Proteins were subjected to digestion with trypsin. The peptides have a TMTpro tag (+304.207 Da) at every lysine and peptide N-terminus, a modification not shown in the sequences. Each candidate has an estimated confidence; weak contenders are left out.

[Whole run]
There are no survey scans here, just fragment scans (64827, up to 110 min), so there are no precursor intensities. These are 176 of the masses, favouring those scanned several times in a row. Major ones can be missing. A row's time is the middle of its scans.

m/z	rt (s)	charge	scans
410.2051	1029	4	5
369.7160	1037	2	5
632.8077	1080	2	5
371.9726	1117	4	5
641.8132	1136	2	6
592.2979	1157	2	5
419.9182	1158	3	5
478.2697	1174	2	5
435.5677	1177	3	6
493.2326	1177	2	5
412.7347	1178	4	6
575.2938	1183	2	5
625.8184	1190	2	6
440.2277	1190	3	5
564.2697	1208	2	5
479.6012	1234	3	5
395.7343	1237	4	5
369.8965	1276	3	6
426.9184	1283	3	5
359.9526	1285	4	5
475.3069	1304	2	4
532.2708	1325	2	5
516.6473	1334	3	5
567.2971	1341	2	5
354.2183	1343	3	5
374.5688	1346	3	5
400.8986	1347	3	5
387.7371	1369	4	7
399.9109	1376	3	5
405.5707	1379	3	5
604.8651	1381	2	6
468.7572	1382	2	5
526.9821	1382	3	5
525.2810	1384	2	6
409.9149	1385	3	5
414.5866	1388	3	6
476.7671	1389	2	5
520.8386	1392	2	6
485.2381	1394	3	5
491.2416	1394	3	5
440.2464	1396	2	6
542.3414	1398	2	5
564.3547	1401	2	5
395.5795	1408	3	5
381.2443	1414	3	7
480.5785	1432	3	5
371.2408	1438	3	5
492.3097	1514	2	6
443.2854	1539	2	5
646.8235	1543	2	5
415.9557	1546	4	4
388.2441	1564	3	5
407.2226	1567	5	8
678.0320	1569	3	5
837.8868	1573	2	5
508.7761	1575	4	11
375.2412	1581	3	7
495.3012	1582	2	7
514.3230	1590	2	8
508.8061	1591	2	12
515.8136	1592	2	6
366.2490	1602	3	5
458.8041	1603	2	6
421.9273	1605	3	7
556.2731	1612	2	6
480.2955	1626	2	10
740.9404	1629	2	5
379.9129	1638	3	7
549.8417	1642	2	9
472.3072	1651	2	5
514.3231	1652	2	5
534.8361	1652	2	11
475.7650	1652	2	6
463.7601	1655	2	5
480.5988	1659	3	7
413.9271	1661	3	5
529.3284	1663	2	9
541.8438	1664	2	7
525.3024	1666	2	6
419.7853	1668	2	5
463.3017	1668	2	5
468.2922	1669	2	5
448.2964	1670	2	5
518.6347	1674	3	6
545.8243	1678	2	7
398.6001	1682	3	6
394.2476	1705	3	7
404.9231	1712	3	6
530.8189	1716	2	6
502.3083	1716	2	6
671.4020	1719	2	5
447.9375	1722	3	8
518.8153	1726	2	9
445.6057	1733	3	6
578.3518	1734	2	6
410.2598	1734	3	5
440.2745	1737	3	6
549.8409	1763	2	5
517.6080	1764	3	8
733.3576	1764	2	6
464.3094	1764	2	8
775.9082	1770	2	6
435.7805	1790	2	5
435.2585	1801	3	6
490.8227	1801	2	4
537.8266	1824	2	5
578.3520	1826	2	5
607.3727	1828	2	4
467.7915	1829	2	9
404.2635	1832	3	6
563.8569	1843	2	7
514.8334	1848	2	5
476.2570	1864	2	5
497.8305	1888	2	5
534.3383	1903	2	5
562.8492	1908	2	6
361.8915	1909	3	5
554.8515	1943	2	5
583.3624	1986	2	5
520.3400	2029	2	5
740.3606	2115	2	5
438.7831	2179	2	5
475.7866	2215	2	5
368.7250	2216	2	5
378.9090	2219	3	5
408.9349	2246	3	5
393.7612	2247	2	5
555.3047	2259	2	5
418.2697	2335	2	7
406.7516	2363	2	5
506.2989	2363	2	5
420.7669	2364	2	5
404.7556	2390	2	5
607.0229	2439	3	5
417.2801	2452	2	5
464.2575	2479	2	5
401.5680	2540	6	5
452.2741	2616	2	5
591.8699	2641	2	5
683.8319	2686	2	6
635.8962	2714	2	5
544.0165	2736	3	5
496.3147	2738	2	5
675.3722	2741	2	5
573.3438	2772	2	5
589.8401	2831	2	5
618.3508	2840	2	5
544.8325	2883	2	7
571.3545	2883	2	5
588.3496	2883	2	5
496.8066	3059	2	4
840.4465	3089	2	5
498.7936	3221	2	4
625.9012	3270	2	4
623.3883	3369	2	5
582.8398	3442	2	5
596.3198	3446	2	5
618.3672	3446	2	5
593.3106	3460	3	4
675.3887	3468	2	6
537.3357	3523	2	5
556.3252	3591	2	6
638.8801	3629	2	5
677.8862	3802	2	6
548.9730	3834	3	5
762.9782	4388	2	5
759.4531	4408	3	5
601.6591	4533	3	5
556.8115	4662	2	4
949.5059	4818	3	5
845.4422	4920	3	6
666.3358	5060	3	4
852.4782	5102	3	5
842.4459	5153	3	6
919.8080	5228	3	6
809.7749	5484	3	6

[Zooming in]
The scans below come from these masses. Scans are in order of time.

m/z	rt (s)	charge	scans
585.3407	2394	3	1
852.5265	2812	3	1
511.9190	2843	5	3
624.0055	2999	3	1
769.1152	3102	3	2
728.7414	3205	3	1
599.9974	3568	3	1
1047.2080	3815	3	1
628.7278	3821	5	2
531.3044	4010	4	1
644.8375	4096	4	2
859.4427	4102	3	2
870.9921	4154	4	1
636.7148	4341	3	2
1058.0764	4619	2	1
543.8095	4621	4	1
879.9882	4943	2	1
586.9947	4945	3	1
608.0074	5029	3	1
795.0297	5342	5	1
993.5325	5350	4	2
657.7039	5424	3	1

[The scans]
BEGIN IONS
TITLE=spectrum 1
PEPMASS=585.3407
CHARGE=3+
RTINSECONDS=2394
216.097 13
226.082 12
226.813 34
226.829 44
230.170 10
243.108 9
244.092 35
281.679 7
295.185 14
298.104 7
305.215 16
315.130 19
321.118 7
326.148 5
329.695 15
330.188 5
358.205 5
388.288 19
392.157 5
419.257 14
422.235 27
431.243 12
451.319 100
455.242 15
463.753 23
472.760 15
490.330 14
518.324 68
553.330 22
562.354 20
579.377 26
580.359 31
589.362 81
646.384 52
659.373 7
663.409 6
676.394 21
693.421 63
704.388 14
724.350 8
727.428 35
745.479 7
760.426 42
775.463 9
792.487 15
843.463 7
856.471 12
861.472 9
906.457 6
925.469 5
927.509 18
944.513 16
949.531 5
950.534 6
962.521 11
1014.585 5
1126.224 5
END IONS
Proposed peptide: GGVAGNTTVNQK
Reliability: secure
Other contenders: none close
Identified fragments: 451.32 [y1], 589.36 [b4], 518.32 [b3], 693.42 [y3], 646.38 [b5], 760.43 [b6], 579.38 [y2], 676.39 [y3-NH3], 562.35 [y2-NH3], 944.51 [b8-H2O], 305.22 [cleaved tag], 792.49 [y4], 490.33 [a3], 419.26 [b2], 216.10 [internal NT], 962.52 [b8], 243.11 [internal NQ], 861.47 [b7], 775.46 [y4-NH3], 659.37 [y10-H2O++], 843.46 [b7-H2O], 281.68 [y2-NH3++]

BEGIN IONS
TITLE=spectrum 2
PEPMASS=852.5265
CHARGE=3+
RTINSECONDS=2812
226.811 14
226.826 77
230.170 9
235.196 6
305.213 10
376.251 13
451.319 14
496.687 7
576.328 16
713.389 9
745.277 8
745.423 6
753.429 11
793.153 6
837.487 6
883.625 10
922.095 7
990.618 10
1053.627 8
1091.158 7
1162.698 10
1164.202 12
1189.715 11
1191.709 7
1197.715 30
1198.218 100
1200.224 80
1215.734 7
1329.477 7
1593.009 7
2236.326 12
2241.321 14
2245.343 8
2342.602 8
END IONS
Proposed peptide: AAEHGVKEEIKK
Reliability: probable
Other contenders: none close
Identified fragments: 576.33 [b3], 451.32 [y1], 376.25 [b1], 990.62 [y9++], 883.63 [y2], 305.21 [cleaved tag], 713.39 [b4], 922.10 [y8++]

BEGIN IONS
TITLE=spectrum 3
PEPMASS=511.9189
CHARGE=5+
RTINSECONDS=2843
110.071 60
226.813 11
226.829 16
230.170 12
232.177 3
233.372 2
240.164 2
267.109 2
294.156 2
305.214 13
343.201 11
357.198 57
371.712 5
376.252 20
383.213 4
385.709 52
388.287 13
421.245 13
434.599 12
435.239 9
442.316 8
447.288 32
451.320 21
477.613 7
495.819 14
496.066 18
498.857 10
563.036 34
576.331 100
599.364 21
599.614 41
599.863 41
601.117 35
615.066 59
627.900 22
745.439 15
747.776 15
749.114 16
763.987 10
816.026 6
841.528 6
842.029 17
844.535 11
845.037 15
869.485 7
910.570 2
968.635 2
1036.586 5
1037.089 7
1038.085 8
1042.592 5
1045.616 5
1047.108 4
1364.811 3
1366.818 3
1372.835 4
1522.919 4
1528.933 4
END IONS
Same neutral mass as scan 2, at another charge. Recurring here: scan 2's b1, b3 and y1.
Proposed peptide: AAEHGVKEEIKK
Reliability: secure
Other contenders: none close
Identified fragments: 576.33 [b3], 110.07 [Imm-H], 615.07 [y8+++], 357.20 [b4++], 385.71 [b5++], 563.04 [y6+++], 447.29 [b2], 627.90 [y5++], 451.32 [y1], 376.25 [b1], 305.21 [cleaved tag], 434.60 [b7+++], 498.86 [y3++], 435.24 [b6++], 442.32 [y2++], 477.61 [b8+++], 869.49 [b6], 267.11 [internal EH], 294.16 [internal HGV]

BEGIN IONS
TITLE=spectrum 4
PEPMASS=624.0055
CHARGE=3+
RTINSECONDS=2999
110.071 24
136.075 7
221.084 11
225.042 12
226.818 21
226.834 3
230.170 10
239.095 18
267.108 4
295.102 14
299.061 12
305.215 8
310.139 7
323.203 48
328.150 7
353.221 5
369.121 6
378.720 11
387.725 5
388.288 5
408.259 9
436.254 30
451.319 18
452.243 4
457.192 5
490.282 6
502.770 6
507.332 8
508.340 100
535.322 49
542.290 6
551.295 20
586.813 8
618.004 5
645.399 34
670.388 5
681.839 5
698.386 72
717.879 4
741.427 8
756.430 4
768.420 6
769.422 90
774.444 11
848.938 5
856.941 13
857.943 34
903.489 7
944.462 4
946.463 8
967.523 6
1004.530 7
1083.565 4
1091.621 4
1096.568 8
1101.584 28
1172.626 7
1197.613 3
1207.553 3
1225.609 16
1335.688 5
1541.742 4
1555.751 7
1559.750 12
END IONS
Proposed peptide: MVYAPTQ[+0.9840]EHGK
Reliability: secure
Other contenders: none close
Identified fragments: 508.34 [y2], 769.42 [b4], 698.39 [b3], 535.32 [b2], 323.20 [y3++], 645.40 [y3], 436.25 [b1], 1101.58 [y7], 110.07 [Imm-H], 551.30 [y7++], 451.32 [y1], 1225.61 [b8], 774.44 [y4], 378.72 [y4-H2O++], 408.26 [a1], 1096.57 [b7], 507.33 [a2], 305.22 [cleaved tag], 586.81 [y8++], 741.43 [a4], 136.08 [Imm-Y], 310.14 [internal PTQ[+0.9840]-H2O], 328.15 [internal PTQ[+0.9840]], 1004.53 [y6], 1172.63 [y8], 903.49 [y5], 967.52 [b6], 502.77 [y6++], 542.29 [y7-H2O++], 1335.69 [y9], 670.39 [a3], 618.00 [precursor-H2O+++], 387.73 [y4++], 457.19 [internal PTQ[+0.9840]E], 681.84 [b9++], 267.11 [internal EH], 756.43 [y4-H2O], 717.88 [y10++], 452.24 [y5++], 1083.57 [y7-H2O], 1197.61 [a8]

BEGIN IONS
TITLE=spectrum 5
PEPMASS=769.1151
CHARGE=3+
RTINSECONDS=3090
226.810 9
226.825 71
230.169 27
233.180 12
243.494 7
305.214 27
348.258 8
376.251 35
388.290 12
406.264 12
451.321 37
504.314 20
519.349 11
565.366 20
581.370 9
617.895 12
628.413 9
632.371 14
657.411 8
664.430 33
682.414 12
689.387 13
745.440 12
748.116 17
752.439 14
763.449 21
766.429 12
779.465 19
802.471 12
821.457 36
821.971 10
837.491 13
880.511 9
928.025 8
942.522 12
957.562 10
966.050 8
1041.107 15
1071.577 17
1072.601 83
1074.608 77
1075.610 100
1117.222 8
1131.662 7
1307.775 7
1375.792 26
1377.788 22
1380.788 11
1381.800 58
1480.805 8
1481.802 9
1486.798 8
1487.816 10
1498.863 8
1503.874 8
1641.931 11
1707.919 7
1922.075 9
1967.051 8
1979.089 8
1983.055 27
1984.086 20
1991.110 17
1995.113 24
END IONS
Proposed peptide: AQQGIKEYDVNK
Reliability: secure
Other contenders: none close
Identified fragments: 451.32 [y1], 821.46 [b9++], 376.25 [b1], 664.43 [y3], 305.21 [cleaved tag], 763.45 [precursor-NH3+++], 565.37 [y2], 504.31 [b2], 779.47 [y4], 1071.58 [y6], 632.37 [b3], 752.44 [y7++], 837.49 [y9++], 689.39 [b4], 682.41 [b7++], 942.52 [y5], 802.47 [b5], 617.90 [b6++], 1641.93 [b9], 348.26 [a1], 928.03 [b11++], 1503.87 [y7]

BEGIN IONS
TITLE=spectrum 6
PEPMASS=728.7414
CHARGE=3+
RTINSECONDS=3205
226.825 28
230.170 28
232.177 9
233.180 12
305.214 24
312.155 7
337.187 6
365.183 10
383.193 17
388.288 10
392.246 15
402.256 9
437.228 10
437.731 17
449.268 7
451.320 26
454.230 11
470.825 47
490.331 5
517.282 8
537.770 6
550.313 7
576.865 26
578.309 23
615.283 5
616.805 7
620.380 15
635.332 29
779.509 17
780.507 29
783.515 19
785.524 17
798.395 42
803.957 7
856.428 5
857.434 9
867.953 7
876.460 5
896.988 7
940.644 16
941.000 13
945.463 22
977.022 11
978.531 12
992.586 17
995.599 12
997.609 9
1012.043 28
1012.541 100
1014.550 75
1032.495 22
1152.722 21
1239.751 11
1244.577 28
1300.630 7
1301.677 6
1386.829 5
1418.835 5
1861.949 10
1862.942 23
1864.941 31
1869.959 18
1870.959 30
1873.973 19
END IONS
Proposed peptide: SGEGYFSPDGKK
Reliability: secure
Other contenders: none close
Identified fragments: 470.83 [y3++], 798.40 [b5], 635.33 [b4], 1244.58 [b9], 576.87 [y5++], 451.32 [y1], 305.21 [cleaved tag], 578.31 [b3], 1032.50 [b7], 945.46 [b6], 1152.72 [y5], 940.64 [y3], 392.25 [b1], 620.38 [y6++], 1239.75 [y6], 550.31 [a3], 803.96 [y9++], 896.99 [y11++], 449.27 [b2], 1386.83 [y7]

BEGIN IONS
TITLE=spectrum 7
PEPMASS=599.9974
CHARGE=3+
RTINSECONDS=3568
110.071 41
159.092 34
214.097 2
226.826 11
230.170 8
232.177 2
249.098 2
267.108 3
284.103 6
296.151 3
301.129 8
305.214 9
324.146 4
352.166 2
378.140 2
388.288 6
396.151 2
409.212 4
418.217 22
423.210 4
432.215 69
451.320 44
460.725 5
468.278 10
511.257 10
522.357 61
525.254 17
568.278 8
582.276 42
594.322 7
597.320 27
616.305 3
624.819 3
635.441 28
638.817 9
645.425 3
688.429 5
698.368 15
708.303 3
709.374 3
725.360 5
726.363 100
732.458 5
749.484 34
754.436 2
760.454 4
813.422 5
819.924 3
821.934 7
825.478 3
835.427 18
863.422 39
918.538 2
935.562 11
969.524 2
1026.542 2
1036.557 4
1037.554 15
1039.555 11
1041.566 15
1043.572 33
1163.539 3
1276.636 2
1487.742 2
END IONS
Proposed peptide: YEEHWNLAK
Reliability: secure
Other contenders: none close
Identified fragments: 726.36 [b3], 432.22 [b4++], 522.36 [y2], 451.32 [y1], 582.28 [b6++], 110.07 [Imm-H], 863.42 [b4], 749.48 [y4], 159.09 [Imm-W], 635.44 [y3], 597.32 [b2], 835.43 [a4], 525.25 [b5++], 698.37 [a3], 935.56 [y5], 468.28 [b1], 638.82 [b7++], 305.21 [cleaved tag], 301.13 [internal WN], 594.32 [precursor-NH3+++], 732.46 [y4-NH3], 423.21 [b4-H2O++], 324.15 [internal HW], 267.11 [internal EH], 296.15 [internal HW-CO], 1163.54 [b6], 249.10 [internal EH-H2O], 918.54 [y5-NH3], 396.15 [internal EEH], 378.14 [internal EEH-H2O], 1276.64 [b7]

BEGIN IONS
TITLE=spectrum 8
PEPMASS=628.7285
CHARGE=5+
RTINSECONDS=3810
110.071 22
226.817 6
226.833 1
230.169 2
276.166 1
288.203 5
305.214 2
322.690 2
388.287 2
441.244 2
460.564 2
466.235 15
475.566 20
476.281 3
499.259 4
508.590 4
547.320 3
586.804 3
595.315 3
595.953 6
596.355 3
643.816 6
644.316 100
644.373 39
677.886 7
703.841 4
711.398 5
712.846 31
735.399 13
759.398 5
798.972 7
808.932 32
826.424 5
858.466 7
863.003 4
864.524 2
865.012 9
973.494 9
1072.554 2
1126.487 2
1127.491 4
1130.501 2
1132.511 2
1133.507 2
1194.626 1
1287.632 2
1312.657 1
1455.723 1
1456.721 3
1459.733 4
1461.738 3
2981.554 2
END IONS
Proposed peptide: YRQEFSGDHVFDYKDPASLTR
Reliability: secure
Other contenders: none close
Identified fragments: 644.32 [b8++], 644.37 [y6], 808.93 [y11++], 712.85 [b9++], 110.07 [Imm-H], 475.57 [b9+++], 735.40 [y10++], 858.47 [y12++], 677.89 [y9++], 595.95 [b12+++], 759.40 [y7], 711.40 [internal DYK], 826.42 [internal DYKD], 703.84 [b9-H2O++], 508.59 [b10+++], 476.28 [y4], 596.36 [y8++], 586.80 [b7++], 547.32 [y5], 441.24 [b4++], 305.21 [cleaved tag], 1287.63 [b8], 322.69 [y6++], 276.17 [y2]

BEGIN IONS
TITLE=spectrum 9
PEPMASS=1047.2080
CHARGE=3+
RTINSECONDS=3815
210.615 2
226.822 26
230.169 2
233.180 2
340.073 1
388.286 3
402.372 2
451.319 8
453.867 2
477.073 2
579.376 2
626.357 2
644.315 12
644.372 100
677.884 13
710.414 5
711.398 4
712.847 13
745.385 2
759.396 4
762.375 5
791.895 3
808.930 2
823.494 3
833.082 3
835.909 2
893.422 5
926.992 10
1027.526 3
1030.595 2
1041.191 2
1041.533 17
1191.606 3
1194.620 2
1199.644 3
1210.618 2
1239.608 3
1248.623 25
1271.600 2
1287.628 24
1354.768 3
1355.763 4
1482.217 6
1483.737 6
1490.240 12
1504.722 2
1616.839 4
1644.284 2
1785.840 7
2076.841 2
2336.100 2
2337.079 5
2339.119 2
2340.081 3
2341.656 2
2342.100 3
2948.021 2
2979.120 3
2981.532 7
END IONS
Same neutral mass as scan 8, in a different charge state and at about the same time. The peaks in common include scan 8's b8, b8++, b9++, y6, y7, y9++ and y11++.
Proposed peptide: YRQEFSGDHVFDYKDPASLTR
Reliability: probable
Other contenders: none close
Identified fragments: 644.37 [y6], 1248.62 [b15++], 1287.63 [b8], 1041.53 [precursor-NH3+++], 677.88 [y9++], 712.85 [b9++], 644.32 [b8++], 926.99 [y13++], 1785.84 [b12], 762.38 [b10++], 893.42 [b12++], 759.40 [y7], 1616.84 [y11], 1355.76 [y9 isotope], 711.40 [internal DYK], 1354.77 [y9], 1239.61 [b15-H2O++], 1041.19 [precursor-H2O+++], 808.93 [y11++], 626.36 [y6-H2O], 835.91 [b11++]

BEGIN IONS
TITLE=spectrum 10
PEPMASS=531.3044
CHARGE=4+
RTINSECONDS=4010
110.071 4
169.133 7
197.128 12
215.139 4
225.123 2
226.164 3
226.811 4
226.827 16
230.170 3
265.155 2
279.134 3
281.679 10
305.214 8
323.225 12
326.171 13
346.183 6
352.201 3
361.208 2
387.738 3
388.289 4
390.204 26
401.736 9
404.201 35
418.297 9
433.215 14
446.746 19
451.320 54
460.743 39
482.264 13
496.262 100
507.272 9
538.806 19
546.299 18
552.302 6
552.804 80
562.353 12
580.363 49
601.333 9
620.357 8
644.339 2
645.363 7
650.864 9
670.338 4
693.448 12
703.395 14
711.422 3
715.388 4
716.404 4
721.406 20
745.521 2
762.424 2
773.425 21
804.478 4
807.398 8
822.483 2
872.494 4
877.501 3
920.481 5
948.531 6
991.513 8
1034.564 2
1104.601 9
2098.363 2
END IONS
Proposed peptide: YSDHIALPVEIEK
Reliability: secure
Other contenders: none close
Identified fragments: 496.26 [b6++], 552.80 [b7++], 451.32 [y1], 580.36 [y2], 460.74 [b5++], 404.20 [b4++], 326.17 [internal PVE], 197.13 [internal PV], 693.45 [y3], 562.35 [y2-H2O], 281.68 [y2-H2O++], 1104.60 [b7], 650.86 [b9++], 601.33 [b8++], 807.40 [b4], 991.51 [b6], 305.21 [cleaved tag], 169.13 [internal PV-CO], 920.48 [b5], 670.34 [b3], 110.07 [Imm-H], 804.48 [y4-H2O], 715.39 [b10++], 226.16 [y1++], 822.48 [y4]
Likely also present: SDLTVGAVLSGNR (3+), giving 346.18 [y3], 433.22 [y4], 507.27 [b2], 546.30 [y5], 620.36 [b3], 716.40 [y7], 721.41 [b4], 773.43 [y8], 872.49 [y9], 877.50 [b6], 948.53 [b7]

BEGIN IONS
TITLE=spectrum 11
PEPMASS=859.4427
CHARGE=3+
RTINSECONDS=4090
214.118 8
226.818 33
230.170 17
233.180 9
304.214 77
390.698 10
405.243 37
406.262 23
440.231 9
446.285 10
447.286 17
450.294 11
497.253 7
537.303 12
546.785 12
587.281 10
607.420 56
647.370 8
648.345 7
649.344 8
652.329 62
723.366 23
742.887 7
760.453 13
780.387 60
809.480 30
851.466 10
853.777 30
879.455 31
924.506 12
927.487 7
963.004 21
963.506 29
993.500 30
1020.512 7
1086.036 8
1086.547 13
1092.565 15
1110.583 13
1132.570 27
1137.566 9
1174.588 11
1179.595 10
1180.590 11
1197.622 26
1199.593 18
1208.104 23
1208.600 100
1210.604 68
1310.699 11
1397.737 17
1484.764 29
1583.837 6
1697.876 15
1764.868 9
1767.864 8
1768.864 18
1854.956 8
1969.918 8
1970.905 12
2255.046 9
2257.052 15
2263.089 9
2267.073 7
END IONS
Proposed peptide: TMDAGVNVSSLSWDSDKR
Reliability: secure
Other contenders: none close
Identified fragments: 304.21 [y2++], 652.33 [b3], 780.39 [b5], 607.42 [y2], 405.24 [y4++], 879.46 [b6], 853.78 [precursor-NH3+++], 993.50 [b7], 809.48 [y4], 963.51 [y15++ isotope], 1484.76 [y10], 1197.62 [y7], 723.37 [b4], 406.26 [b1], 963.00 [y15++], 1397.74 [y9], 1092.57 [b8], 1697.88 [y12], 1110.58 [y6], 1086.55 [y17++ isotope], 924.51 [y5], 546.79 [y6-H2O++], 537.30 [b2], 1970.91 [b16 isotope], 1180.59 [y7-NH3], 1310.70 [y8], 1179.60 [b9], 851.47 [a6], 1767.86 [b14], 1086.04 [y17++], 214.12 [internal VN], 1969.92 [b16], 742.89 [y10++], 927.49 [y14++], 1020.51 [y16++], 1583.84 [y11]

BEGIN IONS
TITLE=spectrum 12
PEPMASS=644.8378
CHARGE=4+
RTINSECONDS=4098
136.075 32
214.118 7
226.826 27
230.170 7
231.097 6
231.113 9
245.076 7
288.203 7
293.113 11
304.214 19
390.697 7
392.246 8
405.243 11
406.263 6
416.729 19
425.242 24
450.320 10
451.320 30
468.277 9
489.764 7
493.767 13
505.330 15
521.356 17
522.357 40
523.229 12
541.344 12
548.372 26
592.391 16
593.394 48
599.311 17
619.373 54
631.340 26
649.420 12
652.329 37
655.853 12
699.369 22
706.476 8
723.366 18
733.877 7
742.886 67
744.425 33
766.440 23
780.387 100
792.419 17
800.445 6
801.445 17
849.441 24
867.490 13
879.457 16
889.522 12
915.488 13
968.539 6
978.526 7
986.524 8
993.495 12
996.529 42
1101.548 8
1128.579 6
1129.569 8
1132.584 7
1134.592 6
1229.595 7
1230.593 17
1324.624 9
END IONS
The same neutral mass as scan 11, in a different charge state and at about the same time. Shared peaks include that scan's b3, b4, b5, b6, b7, y2++, y4++ and y10++.
Proposed peptide: TMDAGVNVSSLSWDSDKR
Reliability: secure
Other contenders: none close
Identified fragments: 780.39 [b5], 742.89 [y10++], 652.33 [b3], 849.44 [y12++], 699.37 [y9++], 304.21 [y2++], 723.37 [b4], 599.31 [y7++], 792.42 [y11++], 879.46 [b6], 993.50 [b7], 655.85 [y8++], 405.24 [y4++], 733.88 [y10-H2O++], 406.26 [b1]

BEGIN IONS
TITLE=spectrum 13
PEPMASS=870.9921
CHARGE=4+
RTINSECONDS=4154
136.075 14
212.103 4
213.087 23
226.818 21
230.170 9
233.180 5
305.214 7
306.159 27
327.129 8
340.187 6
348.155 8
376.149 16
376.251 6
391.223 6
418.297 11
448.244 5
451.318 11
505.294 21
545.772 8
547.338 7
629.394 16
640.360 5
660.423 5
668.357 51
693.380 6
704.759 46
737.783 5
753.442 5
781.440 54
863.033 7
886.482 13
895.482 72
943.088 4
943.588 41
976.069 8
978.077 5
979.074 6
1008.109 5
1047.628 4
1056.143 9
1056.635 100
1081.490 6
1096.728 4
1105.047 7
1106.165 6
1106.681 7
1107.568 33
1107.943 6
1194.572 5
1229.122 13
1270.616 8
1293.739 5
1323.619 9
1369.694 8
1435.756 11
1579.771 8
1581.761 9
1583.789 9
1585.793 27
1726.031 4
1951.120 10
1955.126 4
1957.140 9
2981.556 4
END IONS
Proposed peptide: AEYINPDYVPEPEKMNVKK
Reliability: secure
Other contenders: none close
Identified fragments: 1056.64 [y10++], 895.48 [b5], 781.44 [b4], 668.36 [b3], 704.76 [y10+++], 943.59 [y8++], 1107.57 [b7], 213.09 [internal PD], 505.29 [b2], 376.15 [internal PDY], 629.39 [y8+++], 136.08 [Imm-Y], 451.32 [y1], 1369.69 [b9], 1270.62 [b8], 327.13 [internal NPD], 305.21 [cleaved tag], 1106.17 [y11++], 376.25 [b1], 640.36 [a3], 1008.11 [y9++], 1293.74 [y14++], 737.78 [y11+++], 753.44 [a4], 1047.63 [y10-H2O++], 1096.73 [y4], 212.10 [internal NP]
Likely also present: IEISSALNSTDMR (2+), giving 306.16 [y2], 547.34 [b2], 660.42 [b3], 1081.49 [y10], 1194.57 [y11], 1323.62 [y12], 1435.76 [b11]

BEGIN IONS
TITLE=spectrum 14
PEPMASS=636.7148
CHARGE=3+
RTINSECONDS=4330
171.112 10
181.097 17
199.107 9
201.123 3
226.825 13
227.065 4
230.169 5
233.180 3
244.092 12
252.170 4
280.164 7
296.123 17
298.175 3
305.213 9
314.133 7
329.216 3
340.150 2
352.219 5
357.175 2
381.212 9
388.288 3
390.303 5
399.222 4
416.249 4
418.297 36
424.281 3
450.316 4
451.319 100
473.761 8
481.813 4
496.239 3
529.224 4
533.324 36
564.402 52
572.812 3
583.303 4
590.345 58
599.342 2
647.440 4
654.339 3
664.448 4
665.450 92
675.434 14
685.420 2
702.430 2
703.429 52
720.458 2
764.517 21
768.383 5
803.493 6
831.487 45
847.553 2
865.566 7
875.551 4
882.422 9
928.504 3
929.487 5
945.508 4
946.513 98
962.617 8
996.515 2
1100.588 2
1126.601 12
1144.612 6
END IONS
Proposed peptide: IN[+0.9840]GLQDPTVTLK
Reliability: secure
Other contenders: none close
Identified fragments: 451.32 [y1], 946.51 [b6], 665.45 [y3], 590.35 [b3], 703.43 [b4], 564.40 [y2], 831.49 [b5], 533.32 [b2], 418.30 [b1], 764.52 [y4], 181.10 [internal PT-H2O], 296.12 [internal DPT-H2O], 675.43 [a4], 1126.60 [b8-H2O], 244.09 [internal QD], 171.11 [internal GL], 199.11 [internal PT], 305.21 [cleaved tag], 962.62 [y6], 314.13 [internal DPT], 865.57 [y5], 280.16 [internal PTV-H2O], 803.49 [a5], 1144.61 [b8], 390.30 [a1], 929.49 [b6-NH3], 647.44 [y3-H2O], 399.22 [internal PTVT], 481.81 [y6++], 928.50 [b6-H2O], 424.28 [y5-H2O++], 201.12 [internal TV], 298.18 [internal PTV], 357.18 [internal LQD], 685.42 [b4-H2O], 847.55 [y5-H2O]

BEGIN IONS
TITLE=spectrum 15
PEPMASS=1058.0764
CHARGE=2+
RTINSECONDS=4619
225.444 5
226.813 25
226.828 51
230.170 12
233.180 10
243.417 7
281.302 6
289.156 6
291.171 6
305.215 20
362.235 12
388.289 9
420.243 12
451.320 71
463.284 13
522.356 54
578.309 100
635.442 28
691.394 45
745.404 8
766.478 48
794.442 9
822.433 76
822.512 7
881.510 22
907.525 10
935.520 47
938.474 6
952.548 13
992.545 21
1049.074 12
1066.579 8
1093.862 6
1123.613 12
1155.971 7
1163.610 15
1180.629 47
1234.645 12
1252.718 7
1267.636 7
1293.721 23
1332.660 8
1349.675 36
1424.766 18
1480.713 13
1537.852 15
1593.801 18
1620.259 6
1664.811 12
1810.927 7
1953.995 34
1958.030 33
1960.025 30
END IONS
Proposed peptide: GTDIMLGGNADMLAK
Reliability: secure
Other contenders: none close
Identified fragments: 578.31 [b3], 822.43 [b5], 451.32 [y1], 522.36 [y2], 766.48 [y4], 1180.63 [y9], 935.52 [b6], 691.39 [b4], 1349.68 [b11], 635.44 [y3], 1293.72 [y10], 881.51 [y5], 992.55 [b7], 305.22 [cleaved tag], 1424.77 [y11], 1593.80 [b13], 1163.61 [b9], 1537.85 [y12], 1480.71 [b12], 463.28 [b2], 952.55 [y6], 1234.65 [b10], 362.24 [b1], 1123.61 [y8], 1049.07 [precursor-H2O++], 1664.81 [b14], 907.53 [a6], 794.44 [a5], 1066.58 [y7], 1332.66 [b11-NH3]

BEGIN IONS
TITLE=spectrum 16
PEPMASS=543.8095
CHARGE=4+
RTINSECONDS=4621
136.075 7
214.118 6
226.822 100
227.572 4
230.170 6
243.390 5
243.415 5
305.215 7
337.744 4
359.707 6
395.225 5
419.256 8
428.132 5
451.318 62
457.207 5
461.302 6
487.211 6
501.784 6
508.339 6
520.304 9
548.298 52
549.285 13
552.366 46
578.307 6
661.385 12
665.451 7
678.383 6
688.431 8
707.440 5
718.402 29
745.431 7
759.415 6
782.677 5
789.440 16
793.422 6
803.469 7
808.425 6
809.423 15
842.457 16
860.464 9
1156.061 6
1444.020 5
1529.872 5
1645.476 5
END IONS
Proposed peptide: GGELGANVDIYNLTK
Reliability: secure
Other contenders: none close
Identified fragments: 451.32 [y1], 548.30 [b3], 552.37 [y2], 718.40 [b5], 789.44 [b6], 661.39 [b4], 520.30 [a3], 419.26 [b2], 305.22 [cleaved tag], 136.08 [Imm-Y], 665.45 [y3], 214.12 [internal NV]

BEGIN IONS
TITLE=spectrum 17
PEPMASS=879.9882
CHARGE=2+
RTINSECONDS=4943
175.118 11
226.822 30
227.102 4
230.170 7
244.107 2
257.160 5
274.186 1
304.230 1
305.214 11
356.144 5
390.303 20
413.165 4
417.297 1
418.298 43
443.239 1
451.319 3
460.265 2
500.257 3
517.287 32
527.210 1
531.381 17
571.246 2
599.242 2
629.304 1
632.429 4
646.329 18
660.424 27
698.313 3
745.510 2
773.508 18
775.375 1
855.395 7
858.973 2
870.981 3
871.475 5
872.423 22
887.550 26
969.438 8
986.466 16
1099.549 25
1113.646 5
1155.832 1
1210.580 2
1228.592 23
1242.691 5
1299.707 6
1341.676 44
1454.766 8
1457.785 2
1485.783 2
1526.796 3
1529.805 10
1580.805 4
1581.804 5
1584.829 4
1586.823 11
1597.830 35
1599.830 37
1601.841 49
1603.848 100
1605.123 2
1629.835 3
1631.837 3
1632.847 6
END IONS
Proposed peptide: IIEINPEEGWVR
Reliability: secure
Other contenders: none close
Identified fragments: 1341.68 [y11], 418.30 [b1], 517.29 [y4], 660.42 [b3], 887.55 [b5], 1099.55 [y9], 1228.59 [y10], 872.42 [y7], 390.30 [a1], 646.33 [y5], 773.51 [b4], 531.38 [b2], 986.47 [y8], 175.12 [y1], 305.21 [cleaved tag], 969.44 [y8-NH3], 855.40 [y7-NH3], 1299.71 [b9], 1242.69 [b8], 257.16 [y2-NH3], 356.14 [internal PEE], 871.48 [precursor-NH3++], 1113.65 [b7], 413.17 [internal PEEG], 632.43 [a3], 227.10 [internal PE], 870.98 [precursor-H2O++], 698.31 [internal PEEGWV], 500.26 [y4-NH3], 745.51 [a4], 460.27 [y3], 1210.58 [y10-H2O], 599.24 [internal PEEGW], 1457.79 [a10], 1485.78 [b10], 244.11 [internal GW], 274.19 [y2], 443.24 [y3-NH3], 629.30 [y5-NH3], 775.38 [y6]

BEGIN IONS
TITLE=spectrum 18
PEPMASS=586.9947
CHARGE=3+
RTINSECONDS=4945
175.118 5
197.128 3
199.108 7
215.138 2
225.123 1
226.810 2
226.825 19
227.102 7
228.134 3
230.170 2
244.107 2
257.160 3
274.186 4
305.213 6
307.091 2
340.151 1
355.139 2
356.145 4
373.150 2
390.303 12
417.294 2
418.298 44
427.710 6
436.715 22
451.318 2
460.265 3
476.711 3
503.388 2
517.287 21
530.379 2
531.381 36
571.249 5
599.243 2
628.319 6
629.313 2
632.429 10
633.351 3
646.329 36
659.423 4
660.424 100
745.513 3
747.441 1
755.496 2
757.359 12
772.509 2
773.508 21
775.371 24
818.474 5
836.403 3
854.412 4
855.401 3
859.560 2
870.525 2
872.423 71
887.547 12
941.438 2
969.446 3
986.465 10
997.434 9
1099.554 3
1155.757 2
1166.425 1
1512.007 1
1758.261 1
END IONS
The same neutral mass as scan 17, at another charge and at about the same time. Recurring here: scan 17's y2, y3, y4, y5, y6, y7, y8 and y9.
Proposed peptide: IIEINPEEGWVR
Reliability: secure
Other contenders: none close
Identified fragments: 660.42 [b3], 872.42 [y7], 418.30 [b1], 646.33 [y5], 531.38 [b2], 775.37 [y6], 436.72 [y7++], 517.29 [y4], 773.51 [b4], 757.36 [y6-H2O], 390.30 [a1], 887.55 [b5], 986.47 [y8], 632.43 [a3], 227.10 [internal PE], 199.11 [internal PE-CO], 628.32 [y5-H2O], 305.21 [cleaved tag], 427.71 [y7-H2O++], 175.12 [y1], 356.15 [internal PEE], 854.41 [y7-H2O], 274.19 [y2], 855.40 [y7-NH3], 257.16 [y2-NH3], 228.13 [internal IN], 460.27 [y3], 745.51 [a4], 969.45 [y8-NH3], 1099.55 [y9], 503.39 [a2], 755.50 [b4-H2O], 244.11 [internal GW], 373.15 [internal EGW], 870.53 [b5-NH3], 355.14 [internal EGW-H2O], 599.24 [internal PEEGW], 859.56 [a5]

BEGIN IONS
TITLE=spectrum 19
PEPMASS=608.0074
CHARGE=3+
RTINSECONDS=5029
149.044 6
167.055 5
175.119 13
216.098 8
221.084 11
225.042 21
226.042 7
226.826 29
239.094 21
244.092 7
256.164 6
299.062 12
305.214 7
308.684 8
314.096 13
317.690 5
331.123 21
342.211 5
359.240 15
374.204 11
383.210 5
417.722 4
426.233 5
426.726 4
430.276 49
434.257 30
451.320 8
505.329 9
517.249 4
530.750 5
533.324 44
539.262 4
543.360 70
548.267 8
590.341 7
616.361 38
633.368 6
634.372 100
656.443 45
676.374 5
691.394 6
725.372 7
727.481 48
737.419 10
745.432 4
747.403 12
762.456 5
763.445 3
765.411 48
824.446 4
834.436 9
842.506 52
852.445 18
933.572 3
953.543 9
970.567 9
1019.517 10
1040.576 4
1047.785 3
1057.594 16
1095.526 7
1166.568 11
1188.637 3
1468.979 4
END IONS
Proposed peptide: EVTMSQDALLAALR
Reliability: secure
Other contenders: none close
Identified fragments: 634.37 [b3], 543.36 [y5], 842.51 [y8], 430.28 [y4], 765.41 [b4], 727.48 [y7], 656.44 [y6], 533.32 [b2], 616.36 [b3-H2O], 434.26 [b1], 331.12 [internal SQD], 852.45 [b5], 1057.59 [y10], 359.24 [y3], 175.12 [y1], 747.40 [b4-H2O], 1166.57 [b8], 737.42 [a4], 970.57 [y9], 953.54 [y9-NH3], 505.33 [a2], 834.44 [b5-H2O], 216.10 [internal SQ], 244.09 [internal QD], 1095.53 [b7], 305.21 [cleaved tag], 256.16 [internal LAA], 342.21 [y3-NH3], 824.45 [a5], 1040.58 [y10-NH3], 1188.64 [y11]

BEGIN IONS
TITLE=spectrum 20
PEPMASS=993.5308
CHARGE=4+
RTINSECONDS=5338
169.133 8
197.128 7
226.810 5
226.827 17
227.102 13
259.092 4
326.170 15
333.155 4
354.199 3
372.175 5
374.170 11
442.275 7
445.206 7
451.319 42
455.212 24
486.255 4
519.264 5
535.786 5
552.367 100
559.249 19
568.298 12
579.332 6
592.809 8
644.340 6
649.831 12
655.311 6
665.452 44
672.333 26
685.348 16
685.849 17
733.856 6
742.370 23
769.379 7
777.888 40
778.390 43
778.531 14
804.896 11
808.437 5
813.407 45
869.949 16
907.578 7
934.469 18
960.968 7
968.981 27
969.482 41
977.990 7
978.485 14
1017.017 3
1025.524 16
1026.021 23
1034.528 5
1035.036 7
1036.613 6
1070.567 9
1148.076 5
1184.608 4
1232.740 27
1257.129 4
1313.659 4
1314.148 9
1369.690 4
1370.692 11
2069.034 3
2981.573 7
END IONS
Proposed peptide: HHQTYVNNANAALESLPEFANLPVEELITK
Reliability: secure
Other contenders: none close
Identified fragments: 552.37 [y2], 813.41 [b12++], 665.45 [y3], 778.39 [b11++ isotope], 451.32 [y1], 969.48 [b15-NH3++], 777.89 [b11++], 1232.74 [y8], 968.98 [b15-H2O++], 672.33 [internal PEFANL], 455.21 [internal PVEE], 1026.02 [b16-NH3++], 742.37 [b10++], 559.25 [internal PEFAN], 934.47 [b14++], 685.85 [b9++ isotope], 685.35 [b9++], 869.95 [b13++], 1025.52 [b16-H2O++], 326.17 [internal PVE], 978.49 [b15++ isotope], 778.53 [y4], 227.10 [internal PE], 568.30 [internal PVEEL], 649.83 [b8++], 804.90 [b12-NH3++], 374.17 [internal PEF], 1070.57 [b6], 169.13 [internal PV-CO], 592.81 [b7++], 1035.04 [b16++ isotope], 769.38 [b11-NH3++], 197.13 [internal PV], 977.99 [b15++], 442.28 [b1], 445.21 [internal PEFA], 907.58 [y5], 733.86 [b10-NH3++], 579.33 [b2], 1036.61 [y6], 372.18 [internal EEL], 1034.53 [b16++], 535.79 [b6++], 808.44 [b4], 259.09 [internal EE], 486.26 [b5++], 1313.66 [b21++], 1369.69 [b9], 333.16 [internal FAN], 1184.61 [b7], 354.20 [b3++]

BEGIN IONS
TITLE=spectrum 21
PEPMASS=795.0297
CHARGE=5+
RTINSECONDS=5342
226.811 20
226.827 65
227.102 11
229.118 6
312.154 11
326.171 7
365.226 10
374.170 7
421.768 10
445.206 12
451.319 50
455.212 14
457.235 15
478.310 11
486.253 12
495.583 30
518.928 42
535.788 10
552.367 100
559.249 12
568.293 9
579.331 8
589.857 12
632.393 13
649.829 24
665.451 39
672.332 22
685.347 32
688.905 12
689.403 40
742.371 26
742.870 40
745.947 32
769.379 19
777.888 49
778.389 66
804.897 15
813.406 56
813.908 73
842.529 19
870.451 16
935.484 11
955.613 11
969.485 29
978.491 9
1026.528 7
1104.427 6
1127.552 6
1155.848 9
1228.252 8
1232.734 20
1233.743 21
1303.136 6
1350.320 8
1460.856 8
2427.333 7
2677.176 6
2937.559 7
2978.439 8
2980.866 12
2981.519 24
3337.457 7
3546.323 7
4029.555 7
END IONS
The same neutral mass as scan 20, at another charge and at about the same time. Shared peaks include scan 20's b9++, b10++, b11++, b12++, y1, y2, y3 and y8.
Proposed peptide: HHQTYVNNANAALESLPEFANLPVEELITK
Reliability: probable
Other contenders: none close
Identified fragments: 552.37 [y2], 813.91 [b12++ isotope], 778.39 [b11++ isotope], 813.41 [b12++], 451.32 [y1], 777.89 [b11++], 518.93 [b11+++], 742.87 [b10++ isotope], 665.45 [y3], 685.35 [b9++], 742.37 [b10++], 649.83 [b8++], 672.33 [internal PEFANL], 1233.74 [y8 isotope], 1232.73 [y8], 769.38 [b11-NH3++], 804.90 [b12-NH3++], 457.24 [b9+++], 455.21 [internal PVEE], 486.25 [b5++], 559.25 [internal PEFAN], 445.21 [internal PEFA], 227.10 [internal PE], 535.79 [b6++], 568.29 [internal PVEEL], 579.33 [b2], 374.17 [internal PEF], 326.17 [internal PVE], 229.12 [internal VE]

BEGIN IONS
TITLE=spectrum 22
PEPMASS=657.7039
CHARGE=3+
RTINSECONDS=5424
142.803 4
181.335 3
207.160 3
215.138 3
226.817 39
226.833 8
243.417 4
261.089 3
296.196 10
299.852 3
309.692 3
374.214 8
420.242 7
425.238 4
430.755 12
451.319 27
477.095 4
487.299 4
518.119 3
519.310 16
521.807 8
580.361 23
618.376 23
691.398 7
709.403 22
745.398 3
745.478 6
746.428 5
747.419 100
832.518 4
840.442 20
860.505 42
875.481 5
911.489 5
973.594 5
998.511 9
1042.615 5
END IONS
Proposed peptide: DVVELISAMEEK
Reliability: secure
Other contenders: none close
Identified fragments: 747.42 [b4], 860.51 [b5], 451.32 [y1], 618.38 [b3], 580.36 [y2], 709.40 [y3], 840.44 [y4], 519.31 [b2], 998.51 [y6], 420.24 [b1], 691.40 [y3-H2O], 1042.62 [b7-H2O], 973.59 [b6], 911.49 [y5], 261.09 [internal ME]

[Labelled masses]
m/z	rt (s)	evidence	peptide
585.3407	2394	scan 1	GGVAGNTTVNQK
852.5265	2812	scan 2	AAEHGVKEEIKK
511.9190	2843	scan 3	AAEHGVKEEIKK
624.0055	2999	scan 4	MVYAPTQ[+0.9840]EHGK
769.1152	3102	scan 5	AQQGIKEYDVNK
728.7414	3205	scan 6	SGEGYFSPDGKK
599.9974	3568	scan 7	YEEHWNLAK
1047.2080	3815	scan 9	YRQEFSGDHVFDYKDPASLTR
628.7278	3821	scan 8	YRQEFSGDHVFDYKDPASLTR
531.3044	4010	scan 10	YSDHIALPVEIEK
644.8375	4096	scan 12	TMDAGVNVSSLSWDSDKR
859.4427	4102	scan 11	TMDAGVNVSSLSWDSDKR
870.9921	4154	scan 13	AEYINPDYVPEPEKMNVKK
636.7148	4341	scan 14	IN[+0.9840]GLQDPTVTLK
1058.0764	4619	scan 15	GTDIMLGGNADMLAK
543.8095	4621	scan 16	GGELGANVDIYNLTK
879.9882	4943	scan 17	IIEINPEEGWVR
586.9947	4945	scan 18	IIEINPEEGWVR
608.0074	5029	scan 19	EVTMSQDALLAALR
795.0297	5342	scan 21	HHQTYVNNANAALESLPEFANLPVEELITK
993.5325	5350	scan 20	HHQTYVNNANAALESLPEFANLPVEELITK
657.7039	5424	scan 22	DVVELISAMEEK